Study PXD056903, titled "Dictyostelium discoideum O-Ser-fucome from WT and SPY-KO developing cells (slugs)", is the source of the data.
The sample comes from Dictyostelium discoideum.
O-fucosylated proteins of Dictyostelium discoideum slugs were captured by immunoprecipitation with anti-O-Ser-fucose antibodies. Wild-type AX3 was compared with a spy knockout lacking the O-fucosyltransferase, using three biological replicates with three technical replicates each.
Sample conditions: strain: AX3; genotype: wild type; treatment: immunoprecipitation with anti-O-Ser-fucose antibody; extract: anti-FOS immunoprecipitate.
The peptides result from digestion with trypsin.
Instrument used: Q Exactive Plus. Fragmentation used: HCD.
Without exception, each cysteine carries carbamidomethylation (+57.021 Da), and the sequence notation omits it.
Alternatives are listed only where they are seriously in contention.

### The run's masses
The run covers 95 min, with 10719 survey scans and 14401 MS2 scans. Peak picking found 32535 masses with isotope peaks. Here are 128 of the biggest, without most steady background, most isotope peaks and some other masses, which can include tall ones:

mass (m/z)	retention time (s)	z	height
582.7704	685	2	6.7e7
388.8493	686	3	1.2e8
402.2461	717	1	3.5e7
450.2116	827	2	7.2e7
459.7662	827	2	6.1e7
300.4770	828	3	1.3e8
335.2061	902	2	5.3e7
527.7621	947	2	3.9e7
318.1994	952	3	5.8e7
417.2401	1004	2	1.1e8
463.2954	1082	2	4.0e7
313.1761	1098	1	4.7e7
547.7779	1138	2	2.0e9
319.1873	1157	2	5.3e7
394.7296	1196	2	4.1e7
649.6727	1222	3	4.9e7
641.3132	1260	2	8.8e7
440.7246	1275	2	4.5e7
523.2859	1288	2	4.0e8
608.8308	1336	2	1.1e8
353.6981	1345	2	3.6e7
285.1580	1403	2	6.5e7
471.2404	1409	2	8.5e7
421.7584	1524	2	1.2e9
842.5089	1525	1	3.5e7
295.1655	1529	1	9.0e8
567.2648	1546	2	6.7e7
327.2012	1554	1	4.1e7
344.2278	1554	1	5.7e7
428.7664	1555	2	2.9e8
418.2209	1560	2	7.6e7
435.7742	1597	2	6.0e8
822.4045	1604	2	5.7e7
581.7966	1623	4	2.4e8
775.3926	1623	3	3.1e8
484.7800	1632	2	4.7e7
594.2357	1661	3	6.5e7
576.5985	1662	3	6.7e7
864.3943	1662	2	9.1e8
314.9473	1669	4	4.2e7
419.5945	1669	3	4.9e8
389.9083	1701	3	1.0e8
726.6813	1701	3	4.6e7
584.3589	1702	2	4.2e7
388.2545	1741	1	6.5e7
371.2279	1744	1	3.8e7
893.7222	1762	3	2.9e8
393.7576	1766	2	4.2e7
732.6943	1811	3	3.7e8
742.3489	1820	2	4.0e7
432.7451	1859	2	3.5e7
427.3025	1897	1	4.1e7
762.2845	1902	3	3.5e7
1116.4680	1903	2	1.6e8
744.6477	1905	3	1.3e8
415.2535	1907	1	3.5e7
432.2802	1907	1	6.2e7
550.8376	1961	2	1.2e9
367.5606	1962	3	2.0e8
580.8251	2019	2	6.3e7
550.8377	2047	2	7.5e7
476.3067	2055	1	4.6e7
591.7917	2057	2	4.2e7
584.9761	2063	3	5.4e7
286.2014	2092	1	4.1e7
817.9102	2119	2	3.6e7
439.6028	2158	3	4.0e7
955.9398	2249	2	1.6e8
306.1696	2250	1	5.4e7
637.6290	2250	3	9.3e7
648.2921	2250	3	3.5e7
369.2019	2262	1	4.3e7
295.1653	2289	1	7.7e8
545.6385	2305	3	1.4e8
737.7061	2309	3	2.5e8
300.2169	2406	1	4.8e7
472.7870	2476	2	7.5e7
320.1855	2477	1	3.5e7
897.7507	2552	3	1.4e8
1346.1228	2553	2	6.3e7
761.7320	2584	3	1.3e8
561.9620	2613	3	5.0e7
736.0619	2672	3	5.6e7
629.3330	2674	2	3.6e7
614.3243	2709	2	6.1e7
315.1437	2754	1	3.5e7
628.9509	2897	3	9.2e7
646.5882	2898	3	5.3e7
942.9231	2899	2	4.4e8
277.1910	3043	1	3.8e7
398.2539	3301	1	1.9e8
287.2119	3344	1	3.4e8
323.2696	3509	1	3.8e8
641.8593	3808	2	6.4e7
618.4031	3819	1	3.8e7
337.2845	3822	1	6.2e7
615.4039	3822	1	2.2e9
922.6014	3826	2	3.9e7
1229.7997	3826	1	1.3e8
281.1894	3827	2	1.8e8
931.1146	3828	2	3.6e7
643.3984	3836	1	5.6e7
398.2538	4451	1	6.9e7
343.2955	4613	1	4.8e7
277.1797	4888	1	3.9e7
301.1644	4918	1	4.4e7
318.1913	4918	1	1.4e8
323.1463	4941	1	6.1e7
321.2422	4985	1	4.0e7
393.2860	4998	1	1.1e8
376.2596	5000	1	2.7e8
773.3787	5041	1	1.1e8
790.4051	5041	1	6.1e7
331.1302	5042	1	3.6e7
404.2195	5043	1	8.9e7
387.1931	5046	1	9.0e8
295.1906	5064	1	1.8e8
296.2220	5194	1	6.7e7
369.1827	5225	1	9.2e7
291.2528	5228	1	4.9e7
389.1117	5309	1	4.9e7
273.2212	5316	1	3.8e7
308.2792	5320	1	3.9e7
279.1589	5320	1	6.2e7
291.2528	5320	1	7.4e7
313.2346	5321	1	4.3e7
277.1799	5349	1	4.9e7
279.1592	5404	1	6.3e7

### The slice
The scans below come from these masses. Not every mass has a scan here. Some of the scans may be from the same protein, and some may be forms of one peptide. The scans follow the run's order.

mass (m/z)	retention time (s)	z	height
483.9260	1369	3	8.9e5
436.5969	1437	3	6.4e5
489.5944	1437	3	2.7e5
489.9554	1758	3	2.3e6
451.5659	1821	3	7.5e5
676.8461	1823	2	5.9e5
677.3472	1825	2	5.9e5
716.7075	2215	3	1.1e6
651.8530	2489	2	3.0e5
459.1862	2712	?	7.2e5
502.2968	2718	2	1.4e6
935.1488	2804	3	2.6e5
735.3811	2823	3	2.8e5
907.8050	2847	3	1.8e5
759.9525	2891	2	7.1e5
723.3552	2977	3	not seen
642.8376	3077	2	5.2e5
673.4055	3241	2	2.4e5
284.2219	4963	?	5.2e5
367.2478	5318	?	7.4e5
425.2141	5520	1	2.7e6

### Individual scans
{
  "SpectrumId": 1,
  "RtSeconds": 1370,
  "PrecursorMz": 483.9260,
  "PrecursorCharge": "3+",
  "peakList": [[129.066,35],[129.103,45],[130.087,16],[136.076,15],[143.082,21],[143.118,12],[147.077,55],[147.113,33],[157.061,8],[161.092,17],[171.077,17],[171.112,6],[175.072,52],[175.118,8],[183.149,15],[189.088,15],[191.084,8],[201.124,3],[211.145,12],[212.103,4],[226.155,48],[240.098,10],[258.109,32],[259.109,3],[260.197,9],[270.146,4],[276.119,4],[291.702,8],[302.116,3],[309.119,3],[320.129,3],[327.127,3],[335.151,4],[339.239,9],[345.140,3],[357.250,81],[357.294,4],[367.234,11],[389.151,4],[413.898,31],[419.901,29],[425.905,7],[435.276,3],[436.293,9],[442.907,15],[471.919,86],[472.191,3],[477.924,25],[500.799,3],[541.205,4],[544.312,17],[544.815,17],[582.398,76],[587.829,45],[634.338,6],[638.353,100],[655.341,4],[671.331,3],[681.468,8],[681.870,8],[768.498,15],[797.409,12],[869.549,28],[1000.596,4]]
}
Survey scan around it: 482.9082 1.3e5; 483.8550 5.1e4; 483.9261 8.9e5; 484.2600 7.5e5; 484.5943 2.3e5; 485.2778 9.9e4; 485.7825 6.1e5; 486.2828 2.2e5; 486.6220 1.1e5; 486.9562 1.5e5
Candidate: SSTSSMTSVPKPLK (99%)
Source protein: 26S proteasome non-ATPase regulatory subunit 2 (psmD2, Q54BC6)
Fragment annotation: 129.103 = y1-18; 130.087 = y1-17; 147.077 = a2; 147.113 = y1; 157.061 = b2-18; 161.092 = int(ST-28); 171.077 = int(ST-18); 175.072 = b2; 183.149 = int(PL-28); 189.088 = int(ST); 211.145 = int(PL); 226.155 = int(PK); 258.109 = b3-18; 260.197 = y2; 276.119 = b3; 291.702 = y5^2; 302.116 = int(SMT-18); 320.129 = int(SMT); 339.239 = y3-18; 345.140 = b4-18; 357.250 = y3; 425.905 = y12^3; 435.276 = y8^2; 436.293 = int(PKPL); 477.924 = p-18^3; 500.799 = y9^2; 544.312 = y10^2; 544.815 = y10^2+i; 582.398 = y5; 587.829 = y11^2; 638.353 = y12^2; 681.468 = y6; 681.870 = y13^2; 768.498 = y7; 869.549 = y8; 1000.596 = y9

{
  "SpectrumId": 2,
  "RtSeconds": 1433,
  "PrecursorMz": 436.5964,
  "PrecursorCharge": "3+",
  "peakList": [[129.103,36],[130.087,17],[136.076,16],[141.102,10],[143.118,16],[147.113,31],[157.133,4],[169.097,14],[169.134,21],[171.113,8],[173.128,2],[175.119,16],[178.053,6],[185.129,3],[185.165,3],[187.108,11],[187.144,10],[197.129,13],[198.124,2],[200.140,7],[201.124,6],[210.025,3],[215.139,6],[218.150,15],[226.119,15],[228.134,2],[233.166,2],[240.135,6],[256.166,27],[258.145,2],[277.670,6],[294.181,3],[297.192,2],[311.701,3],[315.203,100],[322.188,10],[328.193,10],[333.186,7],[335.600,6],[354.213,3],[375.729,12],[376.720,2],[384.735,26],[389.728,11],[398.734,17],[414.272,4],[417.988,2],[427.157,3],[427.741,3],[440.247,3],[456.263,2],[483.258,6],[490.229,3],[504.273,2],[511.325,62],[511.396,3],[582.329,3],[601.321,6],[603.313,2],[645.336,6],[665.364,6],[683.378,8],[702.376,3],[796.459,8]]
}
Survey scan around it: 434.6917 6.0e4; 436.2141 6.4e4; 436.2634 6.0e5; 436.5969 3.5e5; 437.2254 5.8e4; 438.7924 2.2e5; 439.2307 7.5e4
Candidate: PQKEVTIPVPAK selected as M+1 (99%)
Source protein: 26S proteasome non-ATPase regulatory subunit 2 (psmD2, Q54BC6)
Fragment annotation: 129.103 = y1-18; 130.087 = y1-17; 147.113 = y1; 169.097 = b3-17^2; 169.134 = int(PV-28); 187.144 = int(TI-28); 197.129 = int(PV); 198.124 = a2; 200.140 = y2-18; 201.124 = y2-17; 215.139 = int(TI); 218.150 = y2; 226.119 = b2; 240.135 = int(KE-18); 256.166 = y5^2; 258.145 = int(KE); 294.181 = int(PVP); 297.192 = y3-18; 315.203 = y3; 333.186 = b6-18^2; 354.213 = b3; 389.728 = b7-18^2; 398.734 = b7^2; 414.272 = y4; 483.258 = b4; 511.325 = y5; 582.329 = b5; 665.364 = b6-18; 683.378 = b6; 796.459 = b7

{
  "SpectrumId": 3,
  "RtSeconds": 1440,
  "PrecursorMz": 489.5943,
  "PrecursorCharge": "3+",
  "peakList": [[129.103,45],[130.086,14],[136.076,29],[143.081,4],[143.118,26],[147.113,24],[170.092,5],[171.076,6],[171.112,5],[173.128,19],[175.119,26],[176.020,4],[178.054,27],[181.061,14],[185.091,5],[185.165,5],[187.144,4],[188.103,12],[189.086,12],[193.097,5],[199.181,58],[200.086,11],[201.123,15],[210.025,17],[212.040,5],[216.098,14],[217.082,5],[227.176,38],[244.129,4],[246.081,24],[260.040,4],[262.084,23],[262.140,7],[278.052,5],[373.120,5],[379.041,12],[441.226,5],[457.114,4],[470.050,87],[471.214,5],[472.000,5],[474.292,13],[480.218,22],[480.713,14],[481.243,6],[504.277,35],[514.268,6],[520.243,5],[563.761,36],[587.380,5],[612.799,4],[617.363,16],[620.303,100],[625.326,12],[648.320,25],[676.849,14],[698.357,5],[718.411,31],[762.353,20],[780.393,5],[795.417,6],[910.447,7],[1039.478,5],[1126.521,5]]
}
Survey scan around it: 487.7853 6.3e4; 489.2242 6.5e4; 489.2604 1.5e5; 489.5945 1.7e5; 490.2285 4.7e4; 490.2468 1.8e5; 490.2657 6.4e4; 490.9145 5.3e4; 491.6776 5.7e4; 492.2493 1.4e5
Candidate: ILLSEDTNNYRK selected as M+1 (99%)
Source protein: B box-type domain-containing protein (DDB_G0293274, Q54C10)
Fragment annotation: 129.103 = y1-18; 130.086 = y1-17; 136.076 = Imm-Y; 147.113 = y1; 199.181 = a2; 227.176 = b2; 520.243 = y8^2; 563.761 = y9^2; 620.303 = y10^2; 676.849 = y11^2; 795.417 = y6; 910.447 = y7; 1039.478 = y8; 1126.521 = y9

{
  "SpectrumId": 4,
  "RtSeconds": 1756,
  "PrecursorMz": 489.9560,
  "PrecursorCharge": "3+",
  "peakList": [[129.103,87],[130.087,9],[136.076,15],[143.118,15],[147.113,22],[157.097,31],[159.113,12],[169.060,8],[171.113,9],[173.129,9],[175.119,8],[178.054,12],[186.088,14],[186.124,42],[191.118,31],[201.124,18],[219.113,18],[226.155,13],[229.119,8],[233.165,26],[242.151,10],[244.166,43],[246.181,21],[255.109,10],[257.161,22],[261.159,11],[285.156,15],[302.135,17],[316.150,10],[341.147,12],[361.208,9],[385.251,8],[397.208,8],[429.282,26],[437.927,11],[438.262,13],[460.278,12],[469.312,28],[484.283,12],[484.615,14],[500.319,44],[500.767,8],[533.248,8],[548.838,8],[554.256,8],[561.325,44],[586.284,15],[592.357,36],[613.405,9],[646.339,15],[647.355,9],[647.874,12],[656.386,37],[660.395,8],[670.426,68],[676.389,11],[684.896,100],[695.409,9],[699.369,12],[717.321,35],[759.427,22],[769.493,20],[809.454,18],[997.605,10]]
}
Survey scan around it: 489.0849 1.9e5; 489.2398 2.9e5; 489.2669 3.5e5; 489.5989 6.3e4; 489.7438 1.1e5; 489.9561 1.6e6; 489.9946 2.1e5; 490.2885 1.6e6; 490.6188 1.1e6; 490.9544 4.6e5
Candidate: VGQSVDIVGLAGKPK (99%)
Source protein: 26S proteasome non-ATPase regulatory subunit 2 (psmD2, Q54BC6)
Fragment annotation: 129.103 = a2; 130.087 = y1-17; 143.118 = int(GL-28); 147.113 = y1; 157.097 = b2; 171.113 = int(GL); 186.088 = int(GQ); 186.124 = int(GK); 201.124 = int(DI-28); 226.155 = y2-18; 229.119 = int(DI); 242.151 = y5-17^2; 244.166 = y2; 257.161 = a3; 285.156 = b3; 302.135 = int(SVD); 385.251 = y8^2; 429.282 = y4; 437.927 = y13^3; 438.262 = y13^3+i; 484.283 = p-17^3; 484.615 = p-17^3+i; 500.319 = y5; 548.838 = y11^2; 586.284 = b6; 592.357 = y12^2; 613.405 = y6; 647.874 = y13-17^2; 656.386 = y13^2; 670.426 = y7; 676.389 = y14-17^2; 684.896 = y14^2; 699.369 = b7; 769.493 = y8; 997.605 = y10
Apparently also in the isolation window: KVQIPENVTVDVK (3+), giving 246.181 = y2; 361.208 = y3; 460.278 = y4; 469.312 = b4; 561.325 = y5; 660.395 = y6; 695.409 = b6; 809.454 = b7

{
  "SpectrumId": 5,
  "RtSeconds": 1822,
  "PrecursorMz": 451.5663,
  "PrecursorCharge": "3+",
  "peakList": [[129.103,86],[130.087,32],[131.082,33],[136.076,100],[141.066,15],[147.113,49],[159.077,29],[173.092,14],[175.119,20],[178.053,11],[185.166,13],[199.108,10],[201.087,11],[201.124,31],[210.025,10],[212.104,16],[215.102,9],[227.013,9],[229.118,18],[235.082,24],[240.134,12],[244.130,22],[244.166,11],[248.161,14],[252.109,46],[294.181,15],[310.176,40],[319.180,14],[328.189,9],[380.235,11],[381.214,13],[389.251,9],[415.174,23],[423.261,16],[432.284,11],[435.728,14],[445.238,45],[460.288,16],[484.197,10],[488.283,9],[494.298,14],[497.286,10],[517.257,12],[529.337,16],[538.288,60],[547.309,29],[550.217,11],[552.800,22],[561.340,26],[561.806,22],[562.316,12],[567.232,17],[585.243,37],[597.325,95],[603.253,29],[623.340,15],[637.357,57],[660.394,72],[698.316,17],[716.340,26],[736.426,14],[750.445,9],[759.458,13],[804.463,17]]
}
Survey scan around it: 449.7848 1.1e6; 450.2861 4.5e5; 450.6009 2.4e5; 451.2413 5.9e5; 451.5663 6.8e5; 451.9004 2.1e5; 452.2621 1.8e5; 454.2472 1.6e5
Candidate: NHYSTLVDIYK (99%)
Source protein: 26S proteasome non-ATPase regulatory subunit 2 (psmD2, Q54BC6)
Fragment annotation: 129.103 = y1-18; 130.087 = y1-17; 136.076 = Imm-Y; 147.113 = y1; 235.082 = b2-17; 252.109 = b2; 310.176 = y2; 319.180 = y5^2; 328.189 = int(LVD); 415.174 = b3; 423.261 = y3; 484.197 = b4-18; 538.288 = y4; 585.243 = b5-18; 603.253 = b5; 637.357 = y5; 716.340 = b6; 750.445 = y6
Apparently also in the isolation window: SGVIDALTK (2+), giving 244.130 = b3; 248.161 = y2; 432.284 = y4; 547.309 = y5; 660.394 = y6; 759.458 = y7

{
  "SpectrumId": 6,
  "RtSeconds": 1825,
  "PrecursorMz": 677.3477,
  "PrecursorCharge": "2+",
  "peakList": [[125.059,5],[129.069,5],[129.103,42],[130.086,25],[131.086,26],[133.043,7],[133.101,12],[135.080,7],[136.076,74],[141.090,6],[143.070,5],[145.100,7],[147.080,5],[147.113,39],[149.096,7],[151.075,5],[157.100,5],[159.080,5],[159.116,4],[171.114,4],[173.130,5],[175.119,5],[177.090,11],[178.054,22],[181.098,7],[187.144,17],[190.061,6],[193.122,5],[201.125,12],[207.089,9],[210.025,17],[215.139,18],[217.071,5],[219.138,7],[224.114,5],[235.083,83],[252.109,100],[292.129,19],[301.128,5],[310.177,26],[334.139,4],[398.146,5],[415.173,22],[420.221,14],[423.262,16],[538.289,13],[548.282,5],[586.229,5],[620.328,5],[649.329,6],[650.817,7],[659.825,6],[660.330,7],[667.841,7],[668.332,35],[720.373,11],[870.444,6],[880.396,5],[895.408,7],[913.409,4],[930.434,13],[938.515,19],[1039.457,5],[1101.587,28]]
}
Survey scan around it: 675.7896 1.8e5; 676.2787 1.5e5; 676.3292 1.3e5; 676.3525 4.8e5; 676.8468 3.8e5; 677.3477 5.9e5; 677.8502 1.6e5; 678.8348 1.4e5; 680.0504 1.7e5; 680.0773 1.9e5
Candidate: NHYSTLVDIYK selected as M+1 (99%)
Source protein: 26S proteasome non-ATPase regulatory subunit 2 (psmD2, Q54BC6)
Fragment annotation: 129.103 = y1-18; 130.086 = y1-17; 136.076 = Imm-Y; 147.113 = y1; 187.144 = int(TL-28); 215.139 = int(TL); 224.114 = a2; 235.083 = b2-17; 252.109 = b2; 301.128 = int(HY); 310.177 = y2; 398.146 = b3-17; 415.173 = b3; 423.262 = y3; 538.289 = y4; 586.229 = b5-17; 620.328 = y5-17; 667.841 = p-18^2; 668.332 = p-17^2; 913.409 = b8-17; 930.434 = b8; 938.515 = y8; 1101.587 = y9

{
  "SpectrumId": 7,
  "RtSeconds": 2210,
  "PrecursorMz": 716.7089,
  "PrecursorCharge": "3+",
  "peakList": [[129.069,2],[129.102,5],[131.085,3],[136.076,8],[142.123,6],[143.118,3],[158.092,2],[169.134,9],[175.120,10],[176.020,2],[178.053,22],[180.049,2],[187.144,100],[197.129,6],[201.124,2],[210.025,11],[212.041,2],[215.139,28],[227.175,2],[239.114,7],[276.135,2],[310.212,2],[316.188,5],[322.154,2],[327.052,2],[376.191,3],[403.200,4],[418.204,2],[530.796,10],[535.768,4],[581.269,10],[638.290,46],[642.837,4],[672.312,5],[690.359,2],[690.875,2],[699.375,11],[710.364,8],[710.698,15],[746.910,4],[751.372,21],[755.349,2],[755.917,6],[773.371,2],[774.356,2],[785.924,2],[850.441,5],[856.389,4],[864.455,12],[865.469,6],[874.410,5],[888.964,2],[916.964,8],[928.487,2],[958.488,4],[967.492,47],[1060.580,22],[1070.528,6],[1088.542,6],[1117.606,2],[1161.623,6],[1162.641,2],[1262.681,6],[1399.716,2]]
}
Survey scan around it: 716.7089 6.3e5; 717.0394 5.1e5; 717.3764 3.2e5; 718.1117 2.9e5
Candidate: TITGFQTHTTPVLLGYNER (99%)
Source protein: 26S proteasome non-ATPase regulatory subunit 2 (psmD2, Q54BC6)
Fragment annotation: 136.076 = Imm-Y; 158.092 = y1-17; 175.120 = y1; 187.144 = a2; 197.129 = b2-18; 215.139 = b2; 227.175 = int(LL); 239.114 = int(TH); 276.135 = int(FQ); 310.212 = int(PVL); 316.188 = b3; 376.191 = y6^2; 418.204 = y3; 530.796 = y9^2; 535.768 = b10-18^2; 581.269 = y4; 638.290 = y5; 642.837 = b12^2; 690.359 = b13-18^2; 690.875 = b13-17^2; 699.375 = b13^2; 710.698 = p-18^3; 746.910 = b14-18^2; 751.372 = y6; 755.917 = b14^2; 864.455 = y7; 916.964 = y16^2; 958.488 = y17-18^2; 967.492 = y17^2; 1060.580 = y9; 1070.528 = b10-18; 1088.542 = b10; 1161.623 = y10; 1262.681 = y11; 1399.716 = y12

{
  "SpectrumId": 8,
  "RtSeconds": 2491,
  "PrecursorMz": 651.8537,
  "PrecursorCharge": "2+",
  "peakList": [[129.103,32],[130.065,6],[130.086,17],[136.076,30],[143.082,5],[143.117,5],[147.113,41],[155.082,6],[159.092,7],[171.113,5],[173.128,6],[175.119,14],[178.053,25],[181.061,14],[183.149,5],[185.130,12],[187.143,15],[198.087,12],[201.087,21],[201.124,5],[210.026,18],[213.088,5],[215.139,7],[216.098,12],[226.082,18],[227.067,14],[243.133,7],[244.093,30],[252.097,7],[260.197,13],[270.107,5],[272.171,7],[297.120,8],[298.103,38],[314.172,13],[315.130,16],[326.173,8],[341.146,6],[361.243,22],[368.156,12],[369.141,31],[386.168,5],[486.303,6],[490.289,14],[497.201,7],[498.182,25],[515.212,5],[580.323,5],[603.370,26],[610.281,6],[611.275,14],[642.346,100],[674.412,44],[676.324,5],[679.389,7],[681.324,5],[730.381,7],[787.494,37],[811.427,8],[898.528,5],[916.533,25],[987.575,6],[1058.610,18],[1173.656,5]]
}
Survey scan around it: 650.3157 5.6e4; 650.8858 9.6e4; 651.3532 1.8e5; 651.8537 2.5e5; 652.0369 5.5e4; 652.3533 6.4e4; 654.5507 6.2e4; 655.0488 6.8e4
Candidate: QDAAELALETLK selected as M+1 (99%)
Source protein: 26S proteasome non-ATPase regulatory subunit 2 (psmD2, Q54BC6)
Fragment annotation: 129.103 = y1-18; 130.086 = y1-17; 143.082 = int(AA); 147.113 = y1; 185.130 = int(LA); 187.143 = int(TL-28); 201.087 = int(AE); 215.139 = int(TL); 216.098 = a2; 226.082 = b2-18; 227.067 = b2-17; 243.133 = int(EL); 244.093 = b2; 260.197 = y2; 297.120 = b3-18; 298.103 = b3-17; 314.172 = int(AEL); 315.130 = b3; 361.243 = y3; 368.156 = b4-18; 369.141 = b4-17; 386.168 = b4; 490.289 = y4; 497.201 = b5-18; 498.182 = b5-17; 515.212 = b5; 603.370 = y5; 610.281 = b6-18; 611.275 = b6-17; 642.346 = p-18^2; 674.412 = y6; 681.324 = b7-18; 787.494 = y7; 898.528 = y8-18; 916.533 = y8; 987.575 = y9; 1058.610 = y10

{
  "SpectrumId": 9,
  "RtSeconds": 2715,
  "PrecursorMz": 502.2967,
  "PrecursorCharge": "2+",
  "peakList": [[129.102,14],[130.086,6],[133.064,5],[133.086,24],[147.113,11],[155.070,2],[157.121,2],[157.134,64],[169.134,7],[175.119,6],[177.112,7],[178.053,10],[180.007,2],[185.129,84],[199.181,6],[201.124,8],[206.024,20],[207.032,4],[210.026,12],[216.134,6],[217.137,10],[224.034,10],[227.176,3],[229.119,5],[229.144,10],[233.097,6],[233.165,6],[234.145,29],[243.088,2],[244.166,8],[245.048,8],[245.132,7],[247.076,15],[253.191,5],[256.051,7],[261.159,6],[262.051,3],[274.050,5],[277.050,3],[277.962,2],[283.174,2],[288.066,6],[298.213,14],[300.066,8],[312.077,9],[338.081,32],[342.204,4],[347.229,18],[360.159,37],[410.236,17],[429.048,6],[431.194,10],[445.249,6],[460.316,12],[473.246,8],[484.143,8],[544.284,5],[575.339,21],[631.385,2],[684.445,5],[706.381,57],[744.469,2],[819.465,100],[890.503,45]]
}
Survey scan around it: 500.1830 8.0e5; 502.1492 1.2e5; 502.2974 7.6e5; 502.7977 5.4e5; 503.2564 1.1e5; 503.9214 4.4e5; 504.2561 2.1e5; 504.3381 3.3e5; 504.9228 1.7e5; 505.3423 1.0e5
Candidate: IAIMDILSK (99%)
Source protein: 26S proteasome non-ATPase regulatory subunit 2 (psmD2, Q54BC6)
Fragment annotation: 129.102 = y1-18; 130.086 = y1-17; 147.113 = y1; 157.134 = a2; 185.129 = b2; 199.181 = int(IL-28); 201.124 = int(LS); 216.134 = y2-18; 217.137 = int(IM-28); 227.176 = int(IL); 229.119 = int(DI); 234.145 = y2; 245.132 = int(IM); 247.076 = int(MD); 298.213 = b3; 342.204 = int(DIL); 347.229 = y3; 360.159 = int(IMD); 410.236 = y7^2; 431.194 = int(AIMD); 460.316 = y4; 473.246 = int(IMDI); 544.284 = b5; 575.339 = y5; 706.381 = y6; 819.465 = y7; 890.503 = y8

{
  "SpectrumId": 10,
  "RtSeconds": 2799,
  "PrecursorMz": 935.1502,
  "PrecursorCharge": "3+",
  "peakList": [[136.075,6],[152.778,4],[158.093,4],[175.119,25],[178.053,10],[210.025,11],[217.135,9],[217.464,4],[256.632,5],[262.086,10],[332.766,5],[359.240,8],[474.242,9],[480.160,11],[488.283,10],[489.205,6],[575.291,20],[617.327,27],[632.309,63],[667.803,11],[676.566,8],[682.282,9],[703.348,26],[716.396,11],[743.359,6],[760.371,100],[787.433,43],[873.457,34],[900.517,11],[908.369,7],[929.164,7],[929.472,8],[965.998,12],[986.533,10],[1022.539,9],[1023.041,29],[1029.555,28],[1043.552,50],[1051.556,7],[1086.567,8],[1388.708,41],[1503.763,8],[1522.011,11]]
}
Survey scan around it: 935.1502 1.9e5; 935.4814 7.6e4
Candidate: LSHDNDPEVAQGAILSLGLIGAGTNNAR (90%)
Source protein: 26S proteasome non-ATPase regulatory subunit 2 (psmD2, Q54BC6)
Fragment annotation: 158.093 = y1-17; 175.119 = y1; 474.242 = y4; 575.291 = y5; 632.309 = y6; 667.803 = b13^2; 682.282 = b6; 703.348 = y7; 760.371 = y8; 873.457 = y9; 908.369 = b8; 929.472 = p-17^3; 965.998 = b19^2; 986.533 = y10; 1022.539 = b20^2; 1043.552 = y11; 1086.567 = b22^2

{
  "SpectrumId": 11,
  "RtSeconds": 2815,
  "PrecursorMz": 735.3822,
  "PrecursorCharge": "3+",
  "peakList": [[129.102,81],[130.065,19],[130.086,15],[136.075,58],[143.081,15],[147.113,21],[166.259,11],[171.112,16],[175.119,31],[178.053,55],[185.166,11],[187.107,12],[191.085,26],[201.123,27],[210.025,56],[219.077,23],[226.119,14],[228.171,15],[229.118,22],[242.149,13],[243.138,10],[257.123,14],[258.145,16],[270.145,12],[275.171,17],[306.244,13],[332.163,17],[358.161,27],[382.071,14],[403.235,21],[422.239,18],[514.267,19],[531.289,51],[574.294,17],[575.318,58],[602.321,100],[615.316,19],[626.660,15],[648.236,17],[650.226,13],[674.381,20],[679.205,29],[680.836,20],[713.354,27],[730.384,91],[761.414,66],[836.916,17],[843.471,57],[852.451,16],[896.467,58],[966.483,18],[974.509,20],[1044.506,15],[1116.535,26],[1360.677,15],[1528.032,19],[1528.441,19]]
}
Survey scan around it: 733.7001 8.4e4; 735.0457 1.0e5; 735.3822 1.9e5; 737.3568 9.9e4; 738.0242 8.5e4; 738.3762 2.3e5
Candidate: IDELDKSISDLMLQAQQQK selected as M+1 (99%)
Source protein: Heat shock factor-binding protein 1 (DDB_G0272620, Q556J3)
Fragment annotation: 129.102 = y1-18; 130.086 = y1-17; 147.113 = y1; 201.123 = a2; 229.118 = b2; 242.149 = int(LQ); 257.123 = int(QQ); 258.145 = y2-17; 275.171 = y2; 358.161 = b3; 403.235 = y3; 422.239 = y7^2; 514.267 = y4-17; 531.289 = y4; 602.321 = y5; 615.316 = b11^2; 680.836 = b12^2; 713.354 = y6-17; 730.384 = y6; 836.916 = b15^2; 843.471 = y7; 896.467 = b8-18; 974.509 = y8; 1116.535 = b10; 1360.677 = b12

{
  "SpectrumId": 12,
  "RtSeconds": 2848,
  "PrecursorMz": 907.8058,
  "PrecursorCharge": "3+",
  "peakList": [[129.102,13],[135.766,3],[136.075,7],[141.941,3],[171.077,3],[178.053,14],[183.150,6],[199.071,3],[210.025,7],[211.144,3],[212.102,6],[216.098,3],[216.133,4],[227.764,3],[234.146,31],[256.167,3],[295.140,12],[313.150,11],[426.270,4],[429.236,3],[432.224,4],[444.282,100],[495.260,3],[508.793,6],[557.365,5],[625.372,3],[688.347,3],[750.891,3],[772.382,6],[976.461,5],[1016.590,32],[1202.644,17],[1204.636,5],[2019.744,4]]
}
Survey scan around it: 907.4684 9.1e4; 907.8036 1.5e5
Candidate: LSQSSSTVDAGILSTADAPNTFIPISK selected as M+1 (60%)
Source protein: Uncharacterized protein (DDB_G0269280, Q55ED7), if the peptide is right
Fragment annotation: 129.102 = y1-18; 183.150 = int(IP-28); 211.144 = int(IP); 212.102 = int(PN); 216.098 = int(SQ); 216.133 = y2-18; 234.146 = y2; 295.140 = int(PNT-18); 313.150 = int(PNT); 426.270 = y4-18; 444.282 = y4; 508.793 = y9^2; 557.365 = y5; 772.382 = b8-18; 976.461 = b10; 1016.590 = y9; 1202.644 = y11

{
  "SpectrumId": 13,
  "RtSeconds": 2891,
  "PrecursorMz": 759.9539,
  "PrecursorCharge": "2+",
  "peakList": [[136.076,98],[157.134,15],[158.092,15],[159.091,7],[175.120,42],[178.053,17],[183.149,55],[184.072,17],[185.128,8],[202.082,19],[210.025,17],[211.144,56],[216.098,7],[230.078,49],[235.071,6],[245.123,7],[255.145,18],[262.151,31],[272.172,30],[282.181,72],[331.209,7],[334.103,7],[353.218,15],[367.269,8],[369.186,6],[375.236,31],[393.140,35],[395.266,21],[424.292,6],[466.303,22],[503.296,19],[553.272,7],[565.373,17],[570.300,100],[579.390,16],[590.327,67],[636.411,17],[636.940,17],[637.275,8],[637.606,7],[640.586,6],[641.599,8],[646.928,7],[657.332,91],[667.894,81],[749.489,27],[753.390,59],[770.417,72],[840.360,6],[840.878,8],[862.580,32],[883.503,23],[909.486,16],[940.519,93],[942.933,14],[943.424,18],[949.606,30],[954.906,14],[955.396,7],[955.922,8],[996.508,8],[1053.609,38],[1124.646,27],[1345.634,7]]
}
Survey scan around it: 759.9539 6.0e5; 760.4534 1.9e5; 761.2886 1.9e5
Candidate: AIPLALGLLSPSNPR (99%)
Source protein: 26S proteasome non-ATPase regulatory subunit 2 (psmD2, Q54BC6)
Fragment annotation: 157.134 = a2; 158.092 = y1-17; 175.120 = y1; 183.149 = int(IP-28); 184.072 = int(SN-18); 185.128 = b2; 202.082 = int(SN); 211.144 = int(IP); 255.145 = y2-17; 272.172 = y2; 282.181 = b3; 367.269 = a4; 369.186 = y3-17; 395.266 = b4; 466.303 = b5; 553.272 = y5-17; 565.373 = int(PLALGL); 570.300 = y5; 579.390 = b6; 636.411 = b7; 657.332 = y6; 667.894 = y13^2; 749.489 = b8; 753.390 = y7-17; 770.417 = y7; 862.580 = b9; 883.503 = y8; 940.519 = y9; 949.606 = b10; 1053.609 = y10; 1124.646 = y11

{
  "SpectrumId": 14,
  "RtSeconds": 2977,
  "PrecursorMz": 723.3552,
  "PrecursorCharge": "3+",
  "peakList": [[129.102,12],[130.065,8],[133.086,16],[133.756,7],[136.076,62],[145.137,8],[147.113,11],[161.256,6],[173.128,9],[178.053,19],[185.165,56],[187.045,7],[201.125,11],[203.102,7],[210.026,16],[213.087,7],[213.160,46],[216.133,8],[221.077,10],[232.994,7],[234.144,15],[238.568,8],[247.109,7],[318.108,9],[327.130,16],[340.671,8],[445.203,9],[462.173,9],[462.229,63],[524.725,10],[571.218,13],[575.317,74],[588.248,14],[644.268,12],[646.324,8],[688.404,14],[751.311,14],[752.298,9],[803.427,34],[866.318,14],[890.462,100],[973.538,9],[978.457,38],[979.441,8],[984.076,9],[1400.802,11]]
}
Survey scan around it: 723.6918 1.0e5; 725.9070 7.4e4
Candidate: IVPDNFNYDSISDIINNSK (90%)
Source protein: 26S proteasome non-ATPase regulatory subunit 2 (psmD2, Q54BC6)
Fragment annotation: 129.102 = y1-18; 136.076 = Imm-Y; 147.113 = y1; 173.128 = int(SI-28); 185.165 = a2; 201.125 = int(SI); 213.087 = int(PD); 213.160 = b2; 216.133 = y2-18; 234.144 = y2; 327.130 = int(PDN); 445.203 = y4-17; 462.229 = y4; 575.317 = y5; 688.404 = y6; 803.427 = y7; 890.462 = y8; 978.457 = y17^2

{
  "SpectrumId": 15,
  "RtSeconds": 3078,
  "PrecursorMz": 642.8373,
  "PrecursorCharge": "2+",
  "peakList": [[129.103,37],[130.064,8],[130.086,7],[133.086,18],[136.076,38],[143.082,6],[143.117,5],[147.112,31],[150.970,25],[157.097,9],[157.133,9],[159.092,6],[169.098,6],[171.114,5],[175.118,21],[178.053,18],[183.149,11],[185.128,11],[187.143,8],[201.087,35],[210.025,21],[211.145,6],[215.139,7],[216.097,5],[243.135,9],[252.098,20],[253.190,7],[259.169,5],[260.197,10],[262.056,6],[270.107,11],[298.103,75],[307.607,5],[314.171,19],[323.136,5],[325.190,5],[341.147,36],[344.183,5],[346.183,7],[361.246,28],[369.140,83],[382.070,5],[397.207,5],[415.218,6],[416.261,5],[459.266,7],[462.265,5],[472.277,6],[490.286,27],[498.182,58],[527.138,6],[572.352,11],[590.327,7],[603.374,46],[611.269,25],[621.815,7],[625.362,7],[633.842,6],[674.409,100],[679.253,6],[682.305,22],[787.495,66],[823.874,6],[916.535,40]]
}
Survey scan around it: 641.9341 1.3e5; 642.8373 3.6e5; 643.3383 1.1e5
Candidate: (pyro)-QDAAELALETLK (99%)
Source protein: 26S proteasome non-ATPase regulatory subunit 2 (psmD2, Q54BC6)
Fragment annotation: 129.103 = y1-18; 130.086 = y1-17; 143.082 = int(AA); 147.112 = y1; 157.133 = int(LA-28); 185.128 = int(LA); 187.143 = int(TL-28); 201.087 = int(AE); 215.139 = int(TL); 243.135 = int(EL); 260.197 = y2; 270.107 = a3; 298.103 = b3; 314.171 = int(AEL); 341.147 = a4; 344.183 = int(LET); 361.246 = y3; 369.140 = b4; 415.218 = int(ALET); 472.277 = y4-18; 490.286 = y4; 498.182 = b5; 603.374 = y5; 611.269 = b6; 674.409 = y6; 682.305 = b7; 787.495 = y7; 916.535 = y8

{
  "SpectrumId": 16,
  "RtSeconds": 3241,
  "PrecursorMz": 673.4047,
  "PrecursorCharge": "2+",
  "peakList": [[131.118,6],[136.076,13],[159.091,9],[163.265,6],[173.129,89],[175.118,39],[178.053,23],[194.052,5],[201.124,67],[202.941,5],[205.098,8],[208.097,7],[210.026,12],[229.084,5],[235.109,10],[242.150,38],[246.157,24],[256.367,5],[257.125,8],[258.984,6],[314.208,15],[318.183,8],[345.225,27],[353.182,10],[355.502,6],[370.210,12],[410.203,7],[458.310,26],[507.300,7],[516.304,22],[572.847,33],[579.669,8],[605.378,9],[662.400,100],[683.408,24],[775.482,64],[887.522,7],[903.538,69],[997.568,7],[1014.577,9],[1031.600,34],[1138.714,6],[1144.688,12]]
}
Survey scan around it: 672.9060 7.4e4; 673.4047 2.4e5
Candidate: SILQQLGFLVAR selected as M+1 (99%)
Source protein: 26S proteasome non-ATPase regulatory subunit 2 (psmD2, Q54BC6)
Fragment annotation: 173.129 = a2; 175.118 = y1; 201.124 = b2; 205.098 = int(GF); 242.150 = int(LQ); 246.157 = y2; 257.125 = int(QQ); 314.208 = b3; 318.183 = int(LGF); 345.225 = y3; 370.210 = int(LQQ); 458.310 = y4; 516.304 = y9^2; 572.847 = y10^2; 605.378 = y5; 662.400 = y6; 683.408 = b6; 775.482 = y7; 903.538 = y8; 1014.577 = y9-17; 1031.600 = y9; 1144.688 = y10

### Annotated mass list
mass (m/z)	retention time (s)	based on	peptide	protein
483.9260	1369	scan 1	SSTSSMTSVPKPLK	psmD2
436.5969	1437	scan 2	PQKEVTIPVPAK selected as M+1	psmD2
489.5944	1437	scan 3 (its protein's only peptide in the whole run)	ILLSEDTNNYRK selected as M+1	B box-type domain-containing protein (Q54C10) (rests on one peptide)
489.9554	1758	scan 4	VGQSVDIVGLAGKPK	psmD2
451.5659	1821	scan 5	NHYSTLVDIYK	psmD2
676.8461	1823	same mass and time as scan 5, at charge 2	NHYSTLVDIYK	psmD2
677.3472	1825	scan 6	NHYSTLVDIYK selected as M+1	psmD2
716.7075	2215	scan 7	TITGFQTHTTPVLLGYNER	psmD2
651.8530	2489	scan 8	QDAAELALETLK selected as M+1	psmD2
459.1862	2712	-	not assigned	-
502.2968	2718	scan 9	IAIMDILSK	psmD2
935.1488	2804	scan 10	LSHDNDPEVAQGAILSLGLIGAGTNNAR	psmD2
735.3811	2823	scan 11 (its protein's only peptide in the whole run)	IDELDKSISDLMLQAQQQK selected as M+1	Heat shock factor-binding protein 1 (Q556J3) (rests on one peptide)
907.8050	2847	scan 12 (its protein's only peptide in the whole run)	LSQSSSTVDAGILSTADAPNTFIPISK selected as M+1 (uncertain)	Uncharacterized protein (Q55ED7), if the peptide is right (rests on one peptide)
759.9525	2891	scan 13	AIPLALGLLSPSNPR	psmD2
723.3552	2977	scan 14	IVPDNFNYDSISDIINNSK	psmD2
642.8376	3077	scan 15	(pyro)-QDAAELALETLK	psmD2
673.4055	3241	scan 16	SILQQLGFLVAR selected as M+1	psmD2
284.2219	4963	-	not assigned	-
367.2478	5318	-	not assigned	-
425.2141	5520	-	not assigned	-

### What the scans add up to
- Scans 1, 2, 4, 5, 6, 7, 8, 9, 10, 13, 14, 15 and 16: 11 peptides of 26S proteasome non-ATPase regulatory subunit 2 (psmD2, Q54BC6). These scans cover residues 2-13, 94-107, 111-121, 300-311, 314-332, 572-583, 666-717 and 822-855 of its 893 residues.